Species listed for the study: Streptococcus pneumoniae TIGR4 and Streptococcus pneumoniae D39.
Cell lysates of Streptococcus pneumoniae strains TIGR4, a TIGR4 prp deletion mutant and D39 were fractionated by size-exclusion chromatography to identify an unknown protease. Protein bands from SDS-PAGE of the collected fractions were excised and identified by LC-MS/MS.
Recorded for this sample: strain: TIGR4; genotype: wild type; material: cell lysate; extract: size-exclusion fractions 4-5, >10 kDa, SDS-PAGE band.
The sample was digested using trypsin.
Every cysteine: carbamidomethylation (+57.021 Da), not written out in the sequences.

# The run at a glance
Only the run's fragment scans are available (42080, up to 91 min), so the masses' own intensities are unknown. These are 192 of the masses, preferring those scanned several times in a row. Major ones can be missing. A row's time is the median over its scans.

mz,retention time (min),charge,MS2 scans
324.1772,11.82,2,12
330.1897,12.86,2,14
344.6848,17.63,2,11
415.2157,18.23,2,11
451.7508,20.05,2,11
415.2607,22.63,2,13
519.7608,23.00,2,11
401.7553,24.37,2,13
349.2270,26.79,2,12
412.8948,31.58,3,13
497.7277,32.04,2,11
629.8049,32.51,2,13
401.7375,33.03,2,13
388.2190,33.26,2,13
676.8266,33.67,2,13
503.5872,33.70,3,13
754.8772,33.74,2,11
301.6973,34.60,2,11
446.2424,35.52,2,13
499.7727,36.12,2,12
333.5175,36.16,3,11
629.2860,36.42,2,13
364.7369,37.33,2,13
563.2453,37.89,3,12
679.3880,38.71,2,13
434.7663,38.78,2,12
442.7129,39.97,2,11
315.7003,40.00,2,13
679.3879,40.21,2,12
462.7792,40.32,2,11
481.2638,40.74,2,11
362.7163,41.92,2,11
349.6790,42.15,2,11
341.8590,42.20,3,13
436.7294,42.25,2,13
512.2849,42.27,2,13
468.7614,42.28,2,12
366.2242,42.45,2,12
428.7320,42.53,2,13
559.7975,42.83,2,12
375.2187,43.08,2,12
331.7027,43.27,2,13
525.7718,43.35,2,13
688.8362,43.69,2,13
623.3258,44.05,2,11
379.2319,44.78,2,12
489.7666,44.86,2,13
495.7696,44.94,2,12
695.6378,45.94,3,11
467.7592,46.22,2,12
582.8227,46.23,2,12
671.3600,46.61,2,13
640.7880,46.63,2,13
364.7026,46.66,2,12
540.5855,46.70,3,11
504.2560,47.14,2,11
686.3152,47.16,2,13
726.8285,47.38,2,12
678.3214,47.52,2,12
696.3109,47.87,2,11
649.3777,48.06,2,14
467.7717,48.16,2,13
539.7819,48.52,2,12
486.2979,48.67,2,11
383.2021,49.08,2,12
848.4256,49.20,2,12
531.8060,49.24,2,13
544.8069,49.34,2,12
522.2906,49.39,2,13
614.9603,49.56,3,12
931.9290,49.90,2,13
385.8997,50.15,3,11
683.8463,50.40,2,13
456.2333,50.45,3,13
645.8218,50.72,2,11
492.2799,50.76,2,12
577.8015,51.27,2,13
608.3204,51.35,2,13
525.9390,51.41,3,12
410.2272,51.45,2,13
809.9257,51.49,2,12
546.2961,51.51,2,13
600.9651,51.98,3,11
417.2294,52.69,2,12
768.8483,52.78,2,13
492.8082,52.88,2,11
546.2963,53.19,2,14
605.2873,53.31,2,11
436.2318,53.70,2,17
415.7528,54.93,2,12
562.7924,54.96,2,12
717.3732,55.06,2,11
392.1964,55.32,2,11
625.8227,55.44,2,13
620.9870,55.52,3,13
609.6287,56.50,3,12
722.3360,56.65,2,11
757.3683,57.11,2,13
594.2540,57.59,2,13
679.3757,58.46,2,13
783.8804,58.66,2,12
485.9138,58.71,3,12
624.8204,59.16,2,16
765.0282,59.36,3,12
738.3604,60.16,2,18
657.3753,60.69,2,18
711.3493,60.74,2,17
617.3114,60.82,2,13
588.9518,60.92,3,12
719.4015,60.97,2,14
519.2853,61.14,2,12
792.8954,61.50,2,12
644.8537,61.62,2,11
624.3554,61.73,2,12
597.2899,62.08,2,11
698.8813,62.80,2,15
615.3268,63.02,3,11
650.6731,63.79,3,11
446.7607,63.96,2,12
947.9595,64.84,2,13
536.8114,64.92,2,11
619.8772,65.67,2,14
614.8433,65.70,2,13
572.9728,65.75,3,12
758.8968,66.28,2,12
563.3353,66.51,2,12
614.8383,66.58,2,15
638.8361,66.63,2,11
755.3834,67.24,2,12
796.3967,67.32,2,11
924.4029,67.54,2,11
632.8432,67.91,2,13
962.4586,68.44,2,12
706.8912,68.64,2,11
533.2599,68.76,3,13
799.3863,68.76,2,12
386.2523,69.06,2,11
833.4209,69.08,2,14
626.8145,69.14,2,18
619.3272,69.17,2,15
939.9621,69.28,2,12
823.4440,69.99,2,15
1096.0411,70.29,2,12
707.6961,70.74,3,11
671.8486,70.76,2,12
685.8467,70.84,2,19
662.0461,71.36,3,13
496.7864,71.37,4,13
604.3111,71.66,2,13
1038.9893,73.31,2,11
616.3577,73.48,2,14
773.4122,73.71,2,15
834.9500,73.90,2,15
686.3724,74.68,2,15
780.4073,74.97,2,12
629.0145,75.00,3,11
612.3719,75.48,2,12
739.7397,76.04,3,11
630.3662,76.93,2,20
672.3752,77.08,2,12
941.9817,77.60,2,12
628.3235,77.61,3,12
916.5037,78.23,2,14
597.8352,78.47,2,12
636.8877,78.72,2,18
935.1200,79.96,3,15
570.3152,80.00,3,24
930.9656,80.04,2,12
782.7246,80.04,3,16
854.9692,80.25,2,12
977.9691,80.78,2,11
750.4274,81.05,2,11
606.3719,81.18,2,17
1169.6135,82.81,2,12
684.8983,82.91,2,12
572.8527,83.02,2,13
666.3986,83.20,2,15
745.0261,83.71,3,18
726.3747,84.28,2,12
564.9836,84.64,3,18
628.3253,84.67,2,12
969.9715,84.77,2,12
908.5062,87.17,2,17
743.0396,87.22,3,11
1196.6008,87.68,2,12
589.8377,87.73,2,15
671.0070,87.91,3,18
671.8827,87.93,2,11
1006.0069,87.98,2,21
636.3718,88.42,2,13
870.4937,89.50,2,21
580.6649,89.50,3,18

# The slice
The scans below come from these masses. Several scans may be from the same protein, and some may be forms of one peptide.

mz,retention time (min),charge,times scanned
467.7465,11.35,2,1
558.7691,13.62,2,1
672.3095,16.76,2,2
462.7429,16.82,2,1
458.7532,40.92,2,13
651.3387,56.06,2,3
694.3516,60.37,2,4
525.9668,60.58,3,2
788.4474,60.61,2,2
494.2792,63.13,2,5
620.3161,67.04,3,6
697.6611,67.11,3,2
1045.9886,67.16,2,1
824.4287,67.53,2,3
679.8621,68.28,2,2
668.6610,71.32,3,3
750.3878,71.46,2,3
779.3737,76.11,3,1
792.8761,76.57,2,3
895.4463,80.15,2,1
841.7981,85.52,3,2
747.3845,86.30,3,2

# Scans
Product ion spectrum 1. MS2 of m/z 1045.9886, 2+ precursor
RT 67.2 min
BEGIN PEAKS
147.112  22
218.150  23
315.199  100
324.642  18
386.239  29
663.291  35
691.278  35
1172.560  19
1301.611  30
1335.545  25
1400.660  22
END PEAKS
Match: DGSFFHVETGEELEQAPAK
Probability correct: 90%
Annotation:
147.112  y(1) +K
218.150  y(2) +A
315.199  y(3) +P
386.239  y(4) +A
1172.560  y(11)
1301.611  y(12) +E
1400.660  y(13) +V
691.278  b(6)
1335.545  b(12)

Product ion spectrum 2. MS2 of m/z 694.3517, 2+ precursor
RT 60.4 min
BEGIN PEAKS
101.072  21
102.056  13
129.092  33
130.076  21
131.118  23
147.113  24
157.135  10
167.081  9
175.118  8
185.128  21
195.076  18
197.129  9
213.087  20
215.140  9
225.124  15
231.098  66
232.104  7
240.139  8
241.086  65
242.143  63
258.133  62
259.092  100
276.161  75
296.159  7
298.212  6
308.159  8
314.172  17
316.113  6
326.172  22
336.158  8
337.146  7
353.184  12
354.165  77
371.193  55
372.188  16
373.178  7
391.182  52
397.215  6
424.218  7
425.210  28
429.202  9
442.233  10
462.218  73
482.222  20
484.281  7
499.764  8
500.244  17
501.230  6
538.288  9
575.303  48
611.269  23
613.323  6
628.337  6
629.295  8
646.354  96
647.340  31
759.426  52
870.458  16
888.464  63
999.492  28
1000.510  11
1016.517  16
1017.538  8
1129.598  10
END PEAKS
Match: EELQEIALADEK
Probability correct: 99%
Annotation:
147.113  y(1) +K
391.182  y(3) +DE
462.218  y(4) +A
575.303  y(5) +L
759.426  y(7) +IA
888.464  y(8) +E
1016.517  y(9) +Q
1129.598  y(10) +L
259.092  b(2) +EE
628.337  y(6)-H2O
870.458  y(8)-H2O
999.492  y(9)-NH3
499.764  y(9)-H2O^2+
354.165  b(3)-H2O
482.222  b(4)-H2O
611.269  b(5)-H2O
102.056  a(1)
231.098  a(2)
157.135  IA-CO internal
185.128  IA internal
296.159  EIA-H2O internal
298.212  IAL internal
314.172  EIA internal
316.113  ADE internal
353.184  ELQ-H2O internal
371.193  ELQ internal
101.072  immonium Q

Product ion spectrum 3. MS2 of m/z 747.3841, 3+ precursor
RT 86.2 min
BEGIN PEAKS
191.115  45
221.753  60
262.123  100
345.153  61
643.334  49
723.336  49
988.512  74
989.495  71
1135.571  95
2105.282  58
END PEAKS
Match: FNTAIAQLM[Oxidation]VFVNAANKEDK
Probability correct: 60%
Lower-ranked matches: other, 40%
Annotation:
988.512  y(9)
1135.571  y(10) +F
262.123  b(2) +FN
345.153  b(3)-H2O
989.495  b(9)-NH3

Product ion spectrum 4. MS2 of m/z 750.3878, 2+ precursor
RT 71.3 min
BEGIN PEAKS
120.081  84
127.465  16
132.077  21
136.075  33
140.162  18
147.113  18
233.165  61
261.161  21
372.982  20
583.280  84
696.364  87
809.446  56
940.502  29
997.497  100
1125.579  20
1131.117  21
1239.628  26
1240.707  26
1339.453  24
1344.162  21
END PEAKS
Match: LFNQGMILGTSYR
Probability correct: 99%
Annotation:
583.280  y(5)
696.364  y(6) +L
809.446  y(7) +I
940.502  y(8) +M
997.497  y(9) +G
1125.579  y(10) +Q
1239.628  y(11) +N
261.161  b(2) +LF
233.165  a(2)
120.081  immonium F
136.075  immonium Y

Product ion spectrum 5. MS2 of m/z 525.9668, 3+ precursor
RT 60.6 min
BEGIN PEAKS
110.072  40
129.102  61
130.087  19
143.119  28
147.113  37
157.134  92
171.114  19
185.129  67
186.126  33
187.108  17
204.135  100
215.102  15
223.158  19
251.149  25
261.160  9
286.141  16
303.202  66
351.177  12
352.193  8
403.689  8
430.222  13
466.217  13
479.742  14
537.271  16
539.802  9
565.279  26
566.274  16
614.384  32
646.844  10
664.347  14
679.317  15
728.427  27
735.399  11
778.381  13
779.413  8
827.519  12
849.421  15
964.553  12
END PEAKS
Match: IAVDVNHVNPTIVGK
Probability correct: 99%
Annotation:
147.113  y(1) +K
204.135  y(2) +G
303.202  y(3) +V
614.384  y(6) +PTI
728.427  y(7) +N
964.553  y(9) +HV
539.802  y(10)^2+ +N
646.844  y(12)^2+ +DV
185.129  b(2) +IA
129.102  y(1)-H2O
130.087  y(1)-NH3
187.108  y(2)-NH3
157.134  a(2)
143.119  AV-CO internal
171.114  AV internal
215.102  VD internal
286.141  AVD internal
351.177  VNH internal
110.072  immonium H

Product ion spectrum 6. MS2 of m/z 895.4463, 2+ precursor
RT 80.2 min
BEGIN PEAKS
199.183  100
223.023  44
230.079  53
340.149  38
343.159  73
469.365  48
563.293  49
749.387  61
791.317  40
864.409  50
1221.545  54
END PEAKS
Match: LLNDLDELDWSESIK
Probability correct: 90%
Annotation:
563.293  y(5)
749.387  y(6) +W
864.409  y(7) +D
1221.545  y(10) +DEL
199.183  a(2)
230.079  ND internal
343.159  LND internal

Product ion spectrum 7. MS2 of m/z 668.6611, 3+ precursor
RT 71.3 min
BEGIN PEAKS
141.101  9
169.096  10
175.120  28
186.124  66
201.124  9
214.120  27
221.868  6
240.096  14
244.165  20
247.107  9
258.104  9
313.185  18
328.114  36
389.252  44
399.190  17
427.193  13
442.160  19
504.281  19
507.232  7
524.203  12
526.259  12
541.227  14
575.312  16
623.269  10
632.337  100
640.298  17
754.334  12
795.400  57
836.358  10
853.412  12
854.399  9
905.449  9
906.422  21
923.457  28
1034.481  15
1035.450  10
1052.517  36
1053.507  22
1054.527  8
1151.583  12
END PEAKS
Match: NVVNPDDVVEQYGADTLR
Probability correct: 99%
Annotation:
175.120  y(1) +R
389.252  y(3) +TL
504.281  y(4) +D
575.312  y(5) +A
632.337  y(6) +G
795.400  y(7) +Y
923.457  y(8) +Q
1052.517  y(9) +E
1151.583  y(10) +V
214.120  b(2) +NV
313.185  b(3) +V
754.334  b(7)
853.412  b(8) +V
905.449  y(8)-H2O
906.422  y(8)-NH3
1034.481  y(9)-H2O
186.124  a(2)
328.114  PDD internal
442.160  NPDD internal

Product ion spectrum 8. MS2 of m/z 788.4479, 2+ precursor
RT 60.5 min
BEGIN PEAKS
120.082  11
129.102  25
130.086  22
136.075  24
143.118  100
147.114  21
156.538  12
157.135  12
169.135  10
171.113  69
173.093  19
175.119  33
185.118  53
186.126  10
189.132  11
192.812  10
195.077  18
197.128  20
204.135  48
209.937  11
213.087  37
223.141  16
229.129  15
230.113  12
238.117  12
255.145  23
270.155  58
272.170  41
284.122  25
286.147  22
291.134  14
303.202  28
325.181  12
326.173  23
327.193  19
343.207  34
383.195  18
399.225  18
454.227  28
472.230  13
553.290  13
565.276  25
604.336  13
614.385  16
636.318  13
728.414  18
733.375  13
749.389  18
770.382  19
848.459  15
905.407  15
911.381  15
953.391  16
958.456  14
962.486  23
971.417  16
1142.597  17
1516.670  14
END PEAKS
The same neutral mass as scan 5, at another charge and at about the same time. Recurring here: that scan's y(1), y(2), y(3) and y(6).
Match: IAVDVNHVNPTIVGK
Probability correct: 99%
Annotation:
147.114  y(1) +K
204.135  y(2) +G
303.202  y(3) +V
614.385  y(6) +PTI
399.225  b(4)
749.389  b(7) +VNH
848.459  b(8) +V
129.102  y(1)-H2O
130.086  y(1)-NH3
1142.597  b(11)-H2O
157.135  a(2)

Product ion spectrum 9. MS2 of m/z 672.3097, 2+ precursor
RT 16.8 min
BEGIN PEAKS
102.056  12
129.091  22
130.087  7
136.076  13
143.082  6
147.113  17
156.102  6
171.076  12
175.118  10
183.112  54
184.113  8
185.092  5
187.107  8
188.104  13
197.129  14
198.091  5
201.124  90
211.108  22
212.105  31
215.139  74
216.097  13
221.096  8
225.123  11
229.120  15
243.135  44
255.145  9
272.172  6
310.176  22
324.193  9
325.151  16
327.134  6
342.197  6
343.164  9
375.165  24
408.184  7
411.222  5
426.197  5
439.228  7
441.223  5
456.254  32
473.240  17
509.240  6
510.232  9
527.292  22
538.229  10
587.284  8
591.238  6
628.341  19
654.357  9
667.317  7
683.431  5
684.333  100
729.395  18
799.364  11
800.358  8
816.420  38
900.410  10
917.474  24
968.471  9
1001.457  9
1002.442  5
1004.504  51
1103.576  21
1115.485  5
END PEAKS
Match: EVNTTDPNYYK
Probability correct: 99%
Annotation:
147.113  y(1) +K
310.176  y(2) +Y
473.240  y(3) +Y
587.284  y(4) +N
684.333  y(5) +P
799.364  y(6) +D
900.410  y(7) +T
1001.457  y(8) +T
229.120  b(2) +EV
343.164  b(3) +N
130.087  y(1)-NH3
667.317  y(5)-NH3
211.108  b(2)-H2O
325.151  b(3)-H2O
426.197  b(4)-H2O
102.056  a(1)
201.124  a(2)
375.165  PNY internal
538.229  PNYY internal
136.076  immonium Y

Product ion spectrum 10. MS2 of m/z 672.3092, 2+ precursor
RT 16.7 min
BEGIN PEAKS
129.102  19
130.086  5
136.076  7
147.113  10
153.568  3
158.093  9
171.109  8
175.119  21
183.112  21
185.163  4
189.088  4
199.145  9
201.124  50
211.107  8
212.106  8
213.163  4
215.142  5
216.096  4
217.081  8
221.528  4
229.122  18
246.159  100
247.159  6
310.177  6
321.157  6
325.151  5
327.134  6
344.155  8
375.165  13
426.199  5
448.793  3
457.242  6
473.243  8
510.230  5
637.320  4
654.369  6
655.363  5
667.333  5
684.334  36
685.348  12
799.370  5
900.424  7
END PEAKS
The same precursor as scan 9 and at about the same time. Shared peaks include that scan's b(2), y(1), y(2), y(3), y(5), y(6) and y(7).
Match: EVNTTDPNYYK
Probability correct: 99%
Annotation:
147.113  y(1) +K
310.177  y(2) +Y
473.243  y(3) +Y
684.334  y(5) +PN
799.370  y(6) +D
900.424  y(7) +T
229.122  b(2) +EV
129.102  y(1)-H2O
130.086  y(1)-NH3
211.107  b(2)-H2O
325.151  b(3)-H2O
426.199  b(4)-H2O
201.124  a(2)
327.134  DPN internal
136.076  immonium Y

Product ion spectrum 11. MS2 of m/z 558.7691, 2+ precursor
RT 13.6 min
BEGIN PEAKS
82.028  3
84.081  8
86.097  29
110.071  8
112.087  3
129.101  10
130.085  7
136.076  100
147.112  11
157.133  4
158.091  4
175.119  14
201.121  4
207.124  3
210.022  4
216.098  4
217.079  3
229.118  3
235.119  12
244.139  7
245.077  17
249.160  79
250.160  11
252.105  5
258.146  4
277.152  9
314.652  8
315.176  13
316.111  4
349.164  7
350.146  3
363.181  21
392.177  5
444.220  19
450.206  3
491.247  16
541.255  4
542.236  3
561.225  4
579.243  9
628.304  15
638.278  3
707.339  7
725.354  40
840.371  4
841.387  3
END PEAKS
Match: YIDPHNTEK
Probability correct: 99%
Annotation:
147.112  y(1) +K
491.247  y(4) +NTE
628.304  y(5) +H
314.652  y(5)^2+
725.354  y(6) +P
363.181  y(6)^2+
840.371  y(7) +D
277.152  b(2) +YI
392.177  b(3) +D
841.387  b(7)
129.101  y(1)-H2O
130.085  y(1)-NH3
258.146  y(2)-H2O
707.339  y(6)-H2O
249.160  a(2)
201.121  ID-CO internal
207.124  PH-CO internal
216.098  NT internal
229.118  ID internal
235.119  PH internal
350.146  DPH internal
450.206  PHNT internal
84.081  immonium K-NH3
86.097  immonium L/I
110.071  immonium H
136.076  immonium Y

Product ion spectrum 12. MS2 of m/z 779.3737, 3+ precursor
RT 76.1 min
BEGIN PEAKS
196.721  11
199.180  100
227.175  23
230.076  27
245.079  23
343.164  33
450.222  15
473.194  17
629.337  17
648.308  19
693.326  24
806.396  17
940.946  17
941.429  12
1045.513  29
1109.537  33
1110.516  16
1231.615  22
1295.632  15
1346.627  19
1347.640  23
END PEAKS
Match: LLNDLDELDWSESIKDM[Oxidation]QR
Probability correct: 90%
Annotation:
693.326  y(5)
1109.537  y(9)
648.308  y(10)^2+ +W
940.946  y(15)^2+
227.175  b(2) +LL
629.337  y(5)-CH4SO
1231.615  y(10)-CH4SO
199.180  a(2)
230.076  ND internal
245.079  DE internal
343.164  LND internal

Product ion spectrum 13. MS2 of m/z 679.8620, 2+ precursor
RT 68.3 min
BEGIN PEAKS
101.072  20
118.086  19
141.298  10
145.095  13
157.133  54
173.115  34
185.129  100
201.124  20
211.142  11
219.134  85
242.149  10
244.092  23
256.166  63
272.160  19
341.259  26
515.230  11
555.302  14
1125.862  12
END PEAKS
Match: LAAIGESLDQAATV
Probability correct: 90%
Annotation:
118.086  y(1) +V
219.134  y(2) +T
185.129  b(2) +LA
256.166  b(3) +A
201.124  y(2)-H2O
272.160  y(3)-H2O
157.133  a(2)
242.149  AIG internal
244.092  DQ internal
101.072  immonium Q

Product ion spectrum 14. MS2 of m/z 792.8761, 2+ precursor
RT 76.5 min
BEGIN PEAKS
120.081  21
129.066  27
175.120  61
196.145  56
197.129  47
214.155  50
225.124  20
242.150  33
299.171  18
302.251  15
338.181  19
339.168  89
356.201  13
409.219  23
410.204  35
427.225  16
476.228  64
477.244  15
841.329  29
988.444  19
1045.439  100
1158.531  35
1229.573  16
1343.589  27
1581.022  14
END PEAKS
Match: QINALGFSYDWDR
Probability correct: 99%
Annotation:
175.120  y(1) +R
476.228  y(3) +WD
1045.439  y(8)
1158.531  y(9) +L
1229.573  y(10) +A
1343.589  y(11) +N
242.150  b(2) +QI
427.225  b(4) +NA
225.124  b(2)-NH3
338.181  b(3)-H2O
339.168  b(3)-NH3
409.219  b(4)-H2O
410.204  b(4)-NH3
214.155  a(2)
299.171  INA internal
120.081  immonium F

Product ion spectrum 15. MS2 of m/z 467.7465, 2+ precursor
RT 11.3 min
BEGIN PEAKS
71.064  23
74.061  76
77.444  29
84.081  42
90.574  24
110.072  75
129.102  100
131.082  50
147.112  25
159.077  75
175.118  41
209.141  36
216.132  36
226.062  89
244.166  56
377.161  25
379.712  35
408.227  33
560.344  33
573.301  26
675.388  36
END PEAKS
Match: TGTDTSKPK
Probability correct: 85%
Lower-ranked matches: other, 15%
Annotation:
147.112  y(1) +K
244.166  y(2) +P
560.344  y(5) +TSK
159.077  b(2) +TG
129.102  y(1)-H2O
379.712  y(7)-H2O^2+
74.061  a(1)
131.082  a(2)
84.081  immonium K-NH3

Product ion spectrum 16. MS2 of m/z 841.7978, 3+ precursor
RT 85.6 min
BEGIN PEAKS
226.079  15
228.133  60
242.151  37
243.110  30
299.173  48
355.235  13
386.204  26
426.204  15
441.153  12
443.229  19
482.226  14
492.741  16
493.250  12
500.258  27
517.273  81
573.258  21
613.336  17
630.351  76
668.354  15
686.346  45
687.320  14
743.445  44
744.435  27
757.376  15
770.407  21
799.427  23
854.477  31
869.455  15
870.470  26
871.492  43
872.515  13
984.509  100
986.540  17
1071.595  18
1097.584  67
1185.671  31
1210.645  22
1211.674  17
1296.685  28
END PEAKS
Match: VQAIKDDVDIIQNSLQIINQQK
Probability correct: 99%
Annotation:
517.273  y(4)
630.351  y(5) +I
743.445  y(6) +I
871.492  y(7) +Q
1071.595  y(9) +SL
1185.671  y(10) +N
228.133  b(2) +VQ
299.173  b(3) +A
770.407  b(7)
869.455  b(8) +V
984.509  b(9) +D
1097.584  b(10) +I
1210.645  b(11) +I
386.204  y(3)-NH3
613.336  y(5)-NH3
854.477  y(7)-NH3
1296.685  y(11)-NH3
242.151  IQ internal
243.110  QN internal
355.235  IIQ internal

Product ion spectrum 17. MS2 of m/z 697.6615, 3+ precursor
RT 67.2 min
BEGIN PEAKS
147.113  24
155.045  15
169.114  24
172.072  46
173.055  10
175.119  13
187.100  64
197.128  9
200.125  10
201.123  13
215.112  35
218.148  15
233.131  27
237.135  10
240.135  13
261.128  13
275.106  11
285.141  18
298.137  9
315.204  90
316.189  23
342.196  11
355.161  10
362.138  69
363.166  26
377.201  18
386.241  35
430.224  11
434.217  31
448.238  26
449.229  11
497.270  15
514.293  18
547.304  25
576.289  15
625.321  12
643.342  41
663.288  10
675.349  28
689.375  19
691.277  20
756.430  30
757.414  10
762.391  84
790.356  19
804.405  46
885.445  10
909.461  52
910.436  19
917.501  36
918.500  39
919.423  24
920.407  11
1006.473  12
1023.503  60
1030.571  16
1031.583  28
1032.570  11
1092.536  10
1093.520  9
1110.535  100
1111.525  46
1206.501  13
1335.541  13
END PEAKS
The same neutral mass as scan 1, at another charge and at about the same time. Recurring here: scan 1's b(6), b(12), y(1), y(2), y(3) and y(4).
Match: DGSFFHVETGEELEQAPAK
Probability correct: 99%
Annotation:
147.113  y(1) +K
218.148  y(2) +A
315.204  y(3) +P
386.241  y(4) +A
514.293  y(5) +Q
643.342  y(6) +E
756.430  y(7) +L
173.055  b(2) +DG
691.277  b(6)
790.356  b(7) +V
1206.501  b(11)
1335.541  b(12) +E
201.123  y(2)-NH3
497.270  y(5)-NH3
625.321  y(6)-H2O
155.045  b(2)-H2O
663.288  a(6)
240.135  APA internal
Probable co-eluting peptide: GNISNFSQLAGMR, charge 2, m/z 697.85; its peaks: b(2) 172.072, y(1) 175.119, y(4) 434.217, y(5) 547.304, y(7) 762.391, y(8) 909.461, y(9) 1023.503, y(10) 1110.535

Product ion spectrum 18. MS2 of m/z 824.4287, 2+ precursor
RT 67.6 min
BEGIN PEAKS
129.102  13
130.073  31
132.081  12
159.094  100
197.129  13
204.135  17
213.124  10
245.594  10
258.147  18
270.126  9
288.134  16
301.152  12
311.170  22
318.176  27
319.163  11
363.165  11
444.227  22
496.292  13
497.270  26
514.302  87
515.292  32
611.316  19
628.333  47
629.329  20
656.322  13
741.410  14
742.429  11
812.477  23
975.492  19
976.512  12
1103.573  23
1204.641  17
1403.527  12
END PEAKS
Match: TGVWTGAYAINPVNGK
Probability correct: 99%
Annotation:
204.135  y(2) +GK
318.176  y(3) +N
514.302  y(5) +PV
1204.641  y(12)
258.147  b(3) +TGV
444.227  b(4) +W
129.102  y(1)-H2O
301.152  y(3)-NH3
497.270  y(5)-NH3
611.316  y(6)-NH3
197.129  PV internal
270.126  WT-H2O internal
288.134  WT internal
159.094  immonium W

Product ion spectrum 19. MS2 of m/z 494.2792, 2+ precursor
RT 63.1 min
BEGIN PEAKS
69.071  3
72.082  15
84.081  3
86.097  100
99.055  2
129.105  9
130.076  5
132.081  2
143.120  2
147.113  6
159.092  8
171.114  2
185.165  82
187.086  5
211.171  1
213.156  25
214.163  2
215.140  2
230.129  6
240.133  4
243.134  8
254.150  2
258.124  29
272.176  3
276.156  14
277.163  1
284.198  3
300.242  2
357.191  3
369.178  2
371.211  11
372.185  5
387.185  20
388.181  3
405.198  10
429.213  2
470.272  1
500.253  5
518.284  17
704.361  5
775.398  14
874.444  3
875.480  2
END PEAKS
Match: IVAWLEEK
Probability correct: 99%
Annotation:
147.113  y(1) +K
276.156  y(2) +E
405.198  y(3) +E
518.284  y(4) +L
704.361  y(5) +W
775.398  y(6) +A
213.156  b(2) +IV
284.198  b(3) +A
470.272  b(4) +W
387.185  y(3)-H2O
185.165  a(2)
143.120  VA-CO internal
171.114  VA internal
215.140  LE-CO internal
230.129  AW-CO internal
243.134  LE internal
258.124  AW internal
357.191  VAW internal
429.213  WLE internal
500.253  AWLE internal
72.082  immonium V
84.081  immonium K-NH3
86.097  immonium L/I
159.092  immonium W

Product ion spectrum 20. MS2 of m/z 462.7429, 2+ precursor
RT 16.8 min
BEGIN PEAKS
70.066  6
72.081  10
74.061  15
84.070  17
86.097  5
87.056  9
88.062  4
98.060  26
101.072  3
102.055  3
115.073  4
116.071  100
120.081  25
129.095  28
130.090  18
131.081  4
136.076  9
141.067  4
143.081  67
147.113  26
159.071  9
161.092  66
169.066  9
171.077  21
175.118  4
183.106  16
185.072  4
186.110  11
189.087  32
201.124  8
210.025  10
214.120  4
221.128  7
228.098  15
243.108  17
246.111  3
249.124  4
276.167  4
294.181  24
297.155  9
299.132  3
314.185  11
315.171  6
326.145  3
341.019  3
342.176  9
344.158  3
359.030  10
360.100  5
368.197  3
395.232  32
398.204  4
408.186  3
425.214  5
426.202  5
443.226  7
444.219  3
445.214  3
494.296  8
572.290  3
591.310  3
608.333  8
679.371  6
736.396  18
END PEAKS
Match: STGANVTFK
Probability correct: 99%
Annotation:
147.113  y(1) +K
294.181  y(2) +F
395.232  y(3) +T
494.296  y(4) +V
608.333  y(5) +N
679.371  y(6) +A
736.396  y(7) +G
189.087  b(2) +ST
246.111  b(3) +G
591.310  y(5)-NH3
171.077  b(2)-H2O
228.098  b(3)-H2O
299.132  b(4)-H2O
161.092  a(2)
243.108  GAN internal
342.176  GANV internal
344.158  TGAN internal
72.081  immonium V
74.061  immonium T
87.056  immonium N
120.081  immonium F

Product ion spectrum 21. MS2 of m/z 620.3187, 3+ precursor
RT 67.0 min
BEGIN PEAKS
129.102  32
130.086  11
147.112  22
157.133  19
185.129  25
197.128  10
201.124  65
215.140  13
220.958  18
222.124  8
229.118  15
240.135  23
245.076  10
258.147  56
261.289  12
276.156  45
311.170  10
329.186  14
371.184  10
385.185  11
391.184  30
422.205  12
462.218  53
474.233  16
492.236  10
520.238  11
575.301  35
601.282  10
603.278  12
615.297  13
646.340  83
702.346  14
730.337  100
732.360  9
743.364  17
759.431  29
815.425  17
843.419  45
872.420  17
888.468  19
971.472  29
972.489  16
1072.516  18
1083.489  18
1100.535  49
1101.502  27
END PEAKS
Relative to scan 2, this peptide measures about 471.25 Da heavier. Recurring here: scan 2's y(1), y(3), y(4), y(5), y(7) and y(8). Moved by the same mass: scan 2's b(2) to 730.337 (b(6) here).
Match: DLSREELQEIALADEK
Probability correct: 99%
Annotation:
147.112  y(1) +K
276.156  y(2) +E
391.184  y(3) +D
462.218  y(4) +A
575.301  y(5) +L
646.340  y(6) +A
759.431  y(7) +I
888.468  y(8) +E
229.118  b(2) +DL
730.337  b(6)
843.419  b(7) +L
971.472  b(8) +Q
1100.535  b(9) +E
129.102  y(1)-H2O
130.086  y(1)-NH3
258.147  y(2)-H2O
1083.489  b(9)-NH3
201.124  a(2)
702.346  a(6)
815.425  a(7)
157.133  IA-CO internal
185.129  IA internal
245.076  DE internal

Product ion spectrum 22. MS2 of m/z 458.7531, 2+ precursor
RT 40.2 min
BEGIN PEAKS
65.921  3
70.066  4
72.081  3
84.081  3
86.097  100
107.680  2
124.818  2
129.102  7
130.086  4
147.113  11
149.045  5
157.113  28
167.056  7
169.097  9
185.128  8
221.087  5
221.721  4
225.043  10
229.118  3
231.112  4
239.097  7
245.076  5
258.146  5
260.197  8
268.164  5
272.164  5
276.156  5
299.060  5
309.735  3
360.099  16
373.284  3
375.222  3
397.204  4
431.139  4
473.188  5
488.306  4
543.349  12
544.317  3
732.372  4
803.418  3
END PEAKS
Match: LADEDLLK
Probability correct: 50%
Lower-ranked matches: LADEDLIK, 50%
These differ only by I and L, which have the same mass.
Annotation for the leading candidate:
147.113  y(1) +K
260.197  y(2) +L
373.284  y(3) +L
488.306  y(4) +D
732.372  y(6) +DE
803.418  y(7) +A
185.128  b(2) +LA
129.102  y(1)-H2O
130.086  y(1)-NH3
272.164  a(3)
229.118  DL internal
245.076  DE internal
431.139  ADED internal
473.188  DEDL internal
84.081  immonium K-NH3
86.097  immonium L/I

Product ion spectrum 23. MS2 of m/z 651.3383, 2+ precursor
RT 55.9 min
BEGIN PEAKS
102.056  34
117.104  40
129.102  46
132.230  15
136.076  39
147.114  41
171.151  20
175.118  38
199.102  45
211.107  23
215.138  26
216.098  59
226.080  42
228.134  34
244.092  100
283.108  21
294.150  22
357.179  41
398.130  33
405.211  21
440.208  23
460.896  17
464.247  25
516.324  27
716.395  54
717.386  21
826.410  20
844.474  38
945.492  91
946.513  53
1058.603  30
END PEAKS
Match: NELTQAEVIER
Probability correct: 99%
Annotation:
175.118  y(1) +R
516.324  y(4) +VIE
716.395  y(6) +AE
945.492  y(8) +TQ
1058.603  y(9) +L
244.092  b(2) +NE
357.179  b(3) +L
464.247  y(8)-H2O^2+
226.080  b(2)-H2O
440.208  b(4)-H2O
216.098  a(2)
215.138  LT internal
102.056  immonium E

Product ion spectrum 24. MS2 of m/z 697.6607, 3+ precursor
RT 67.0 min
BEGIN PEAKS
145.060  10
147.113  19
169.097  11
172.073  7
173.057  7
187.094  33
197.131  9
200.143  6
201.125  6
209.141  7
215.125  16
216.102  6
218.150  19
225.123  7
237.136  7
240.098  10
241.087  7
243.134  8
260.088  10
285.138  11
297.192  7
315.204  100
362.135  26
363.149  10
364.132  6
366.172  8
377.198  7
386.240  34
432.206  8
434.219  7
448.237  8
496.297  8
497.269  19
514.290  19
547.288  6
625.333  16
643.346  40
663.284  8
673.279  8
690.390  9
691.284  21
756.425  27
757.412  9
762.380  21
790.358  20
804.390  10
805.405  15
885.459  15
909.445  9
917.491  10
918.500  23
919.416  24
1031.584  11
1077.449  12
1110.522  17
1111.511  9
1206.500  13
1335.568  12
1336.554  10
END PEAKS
The same neutral mass as scan 1, in a different charge state and at about the same time. The peaks in common include that scan's b(6), b(12), y(1), y(2), y(3) and y(4).
Match: DGSFFHVETGEELEQAPAK
Probability correct: 99%
Annotation:
147.113  y(1) +K
218.150  y(2) +A
315.204  y(3) +P
386.240  y(4) +A
514.290  y(5) +Q
643.346  y(6) +E
756.425  y(7) +L
885.459  y(8) +E
173.057  b(2) +DG
260.088  b(3) +S
691.284  b(6) +FFH
790.358  b(7) +V
1077.449  b(10) +ETG
1206.500  b(11) +E
1335.568  b(12) +E
201.125  y(2)-NH3
297.192  y(3)-H2O
497.269  y(5)-NH3
625.333  y(6)-H2O
673.279  b(6)-H2O
145.060  a(2)
663.284  a(6)
169.097  AP internal
209.141  HV-CO internal
225.123  EL-H2O internal
237.136  HV internal
243.134  EL internal
432.206  FFH internal

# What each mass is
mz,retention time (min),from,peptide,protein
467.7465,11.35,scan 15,TGTDTSKPK,leuS
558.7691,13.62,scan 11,YIDPHNTEK,leuS
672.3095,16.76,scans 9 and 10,EVNTTDPNYYK,leuS
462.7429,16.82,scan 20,STGANVTFK,leuS
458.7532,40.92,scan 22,LADEDLLK (I or L uncertain),leuS
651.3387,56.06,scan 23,NELTQAEVIER,trhO
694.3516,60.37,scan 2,EELQEIALADEK,leuS
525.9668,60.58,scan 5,IAVDVNHVNPTIVGK,trhO
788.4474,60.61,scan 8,IAVDVNHVNPTIVGK,trhO
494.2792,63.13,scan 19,IVAWLEEK,leuS
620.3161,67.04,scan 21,DLSREELQEIALADEK,leuS
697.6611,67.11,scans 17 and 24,DGSFFHVETGEELEQAPAK,leuS
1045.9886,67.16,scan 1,DGSFFHVETGEELEQAPAK,leuS
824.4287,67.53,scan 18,TGVWTGAYAINPVNGK,leuS
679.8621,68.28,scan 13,LAAIGESLDQAATV,trhO
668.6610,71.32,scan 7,NVVNPDDVVEQYGADTLR,leuS
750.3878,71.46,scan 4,LFNQGMILGTSYR,leuS
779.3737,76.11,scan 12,LLNDLDELDWSESIKDM[Oxidation]QR,leuS
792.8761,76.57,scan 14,QINALGFSYDWDR,leuS
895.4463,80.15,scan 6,LLNDLDELDWSESIK,leuS
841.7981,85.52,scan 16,VQAIKDDVDIIQNSLQIINQQK,Uncharacterized protein (A0A0H2ZP80)
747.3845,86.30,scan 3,FNTAIAQLM[Oxidation]VFVNAANKEDK (uncertain),"leuS, if the peptide is right"

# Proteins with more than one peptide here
- Scans 1, 2, 4, 6, 7, 9, 10, 11, 12, 14, 15, 17, 18, 19, 20, 21, 22 and 24: 15 peptides of Leucine--tRNA ligase (leuS, Q97SS0). These scans cover residues 25-33, 111-134, 203-221, 227-235, 303-318, 396-403, 504-520, 564-576, 592-610, 617-634 and 792-807 of its 833 residues. Scan 3 may belong here too.
- Scans 5, 8, 13 and 23: 3 peptides of tRNA uridine(34) hydroxylase (trhO, Q04MY5). These scans cover residues 237-251 and 304-328 of its 328 residues.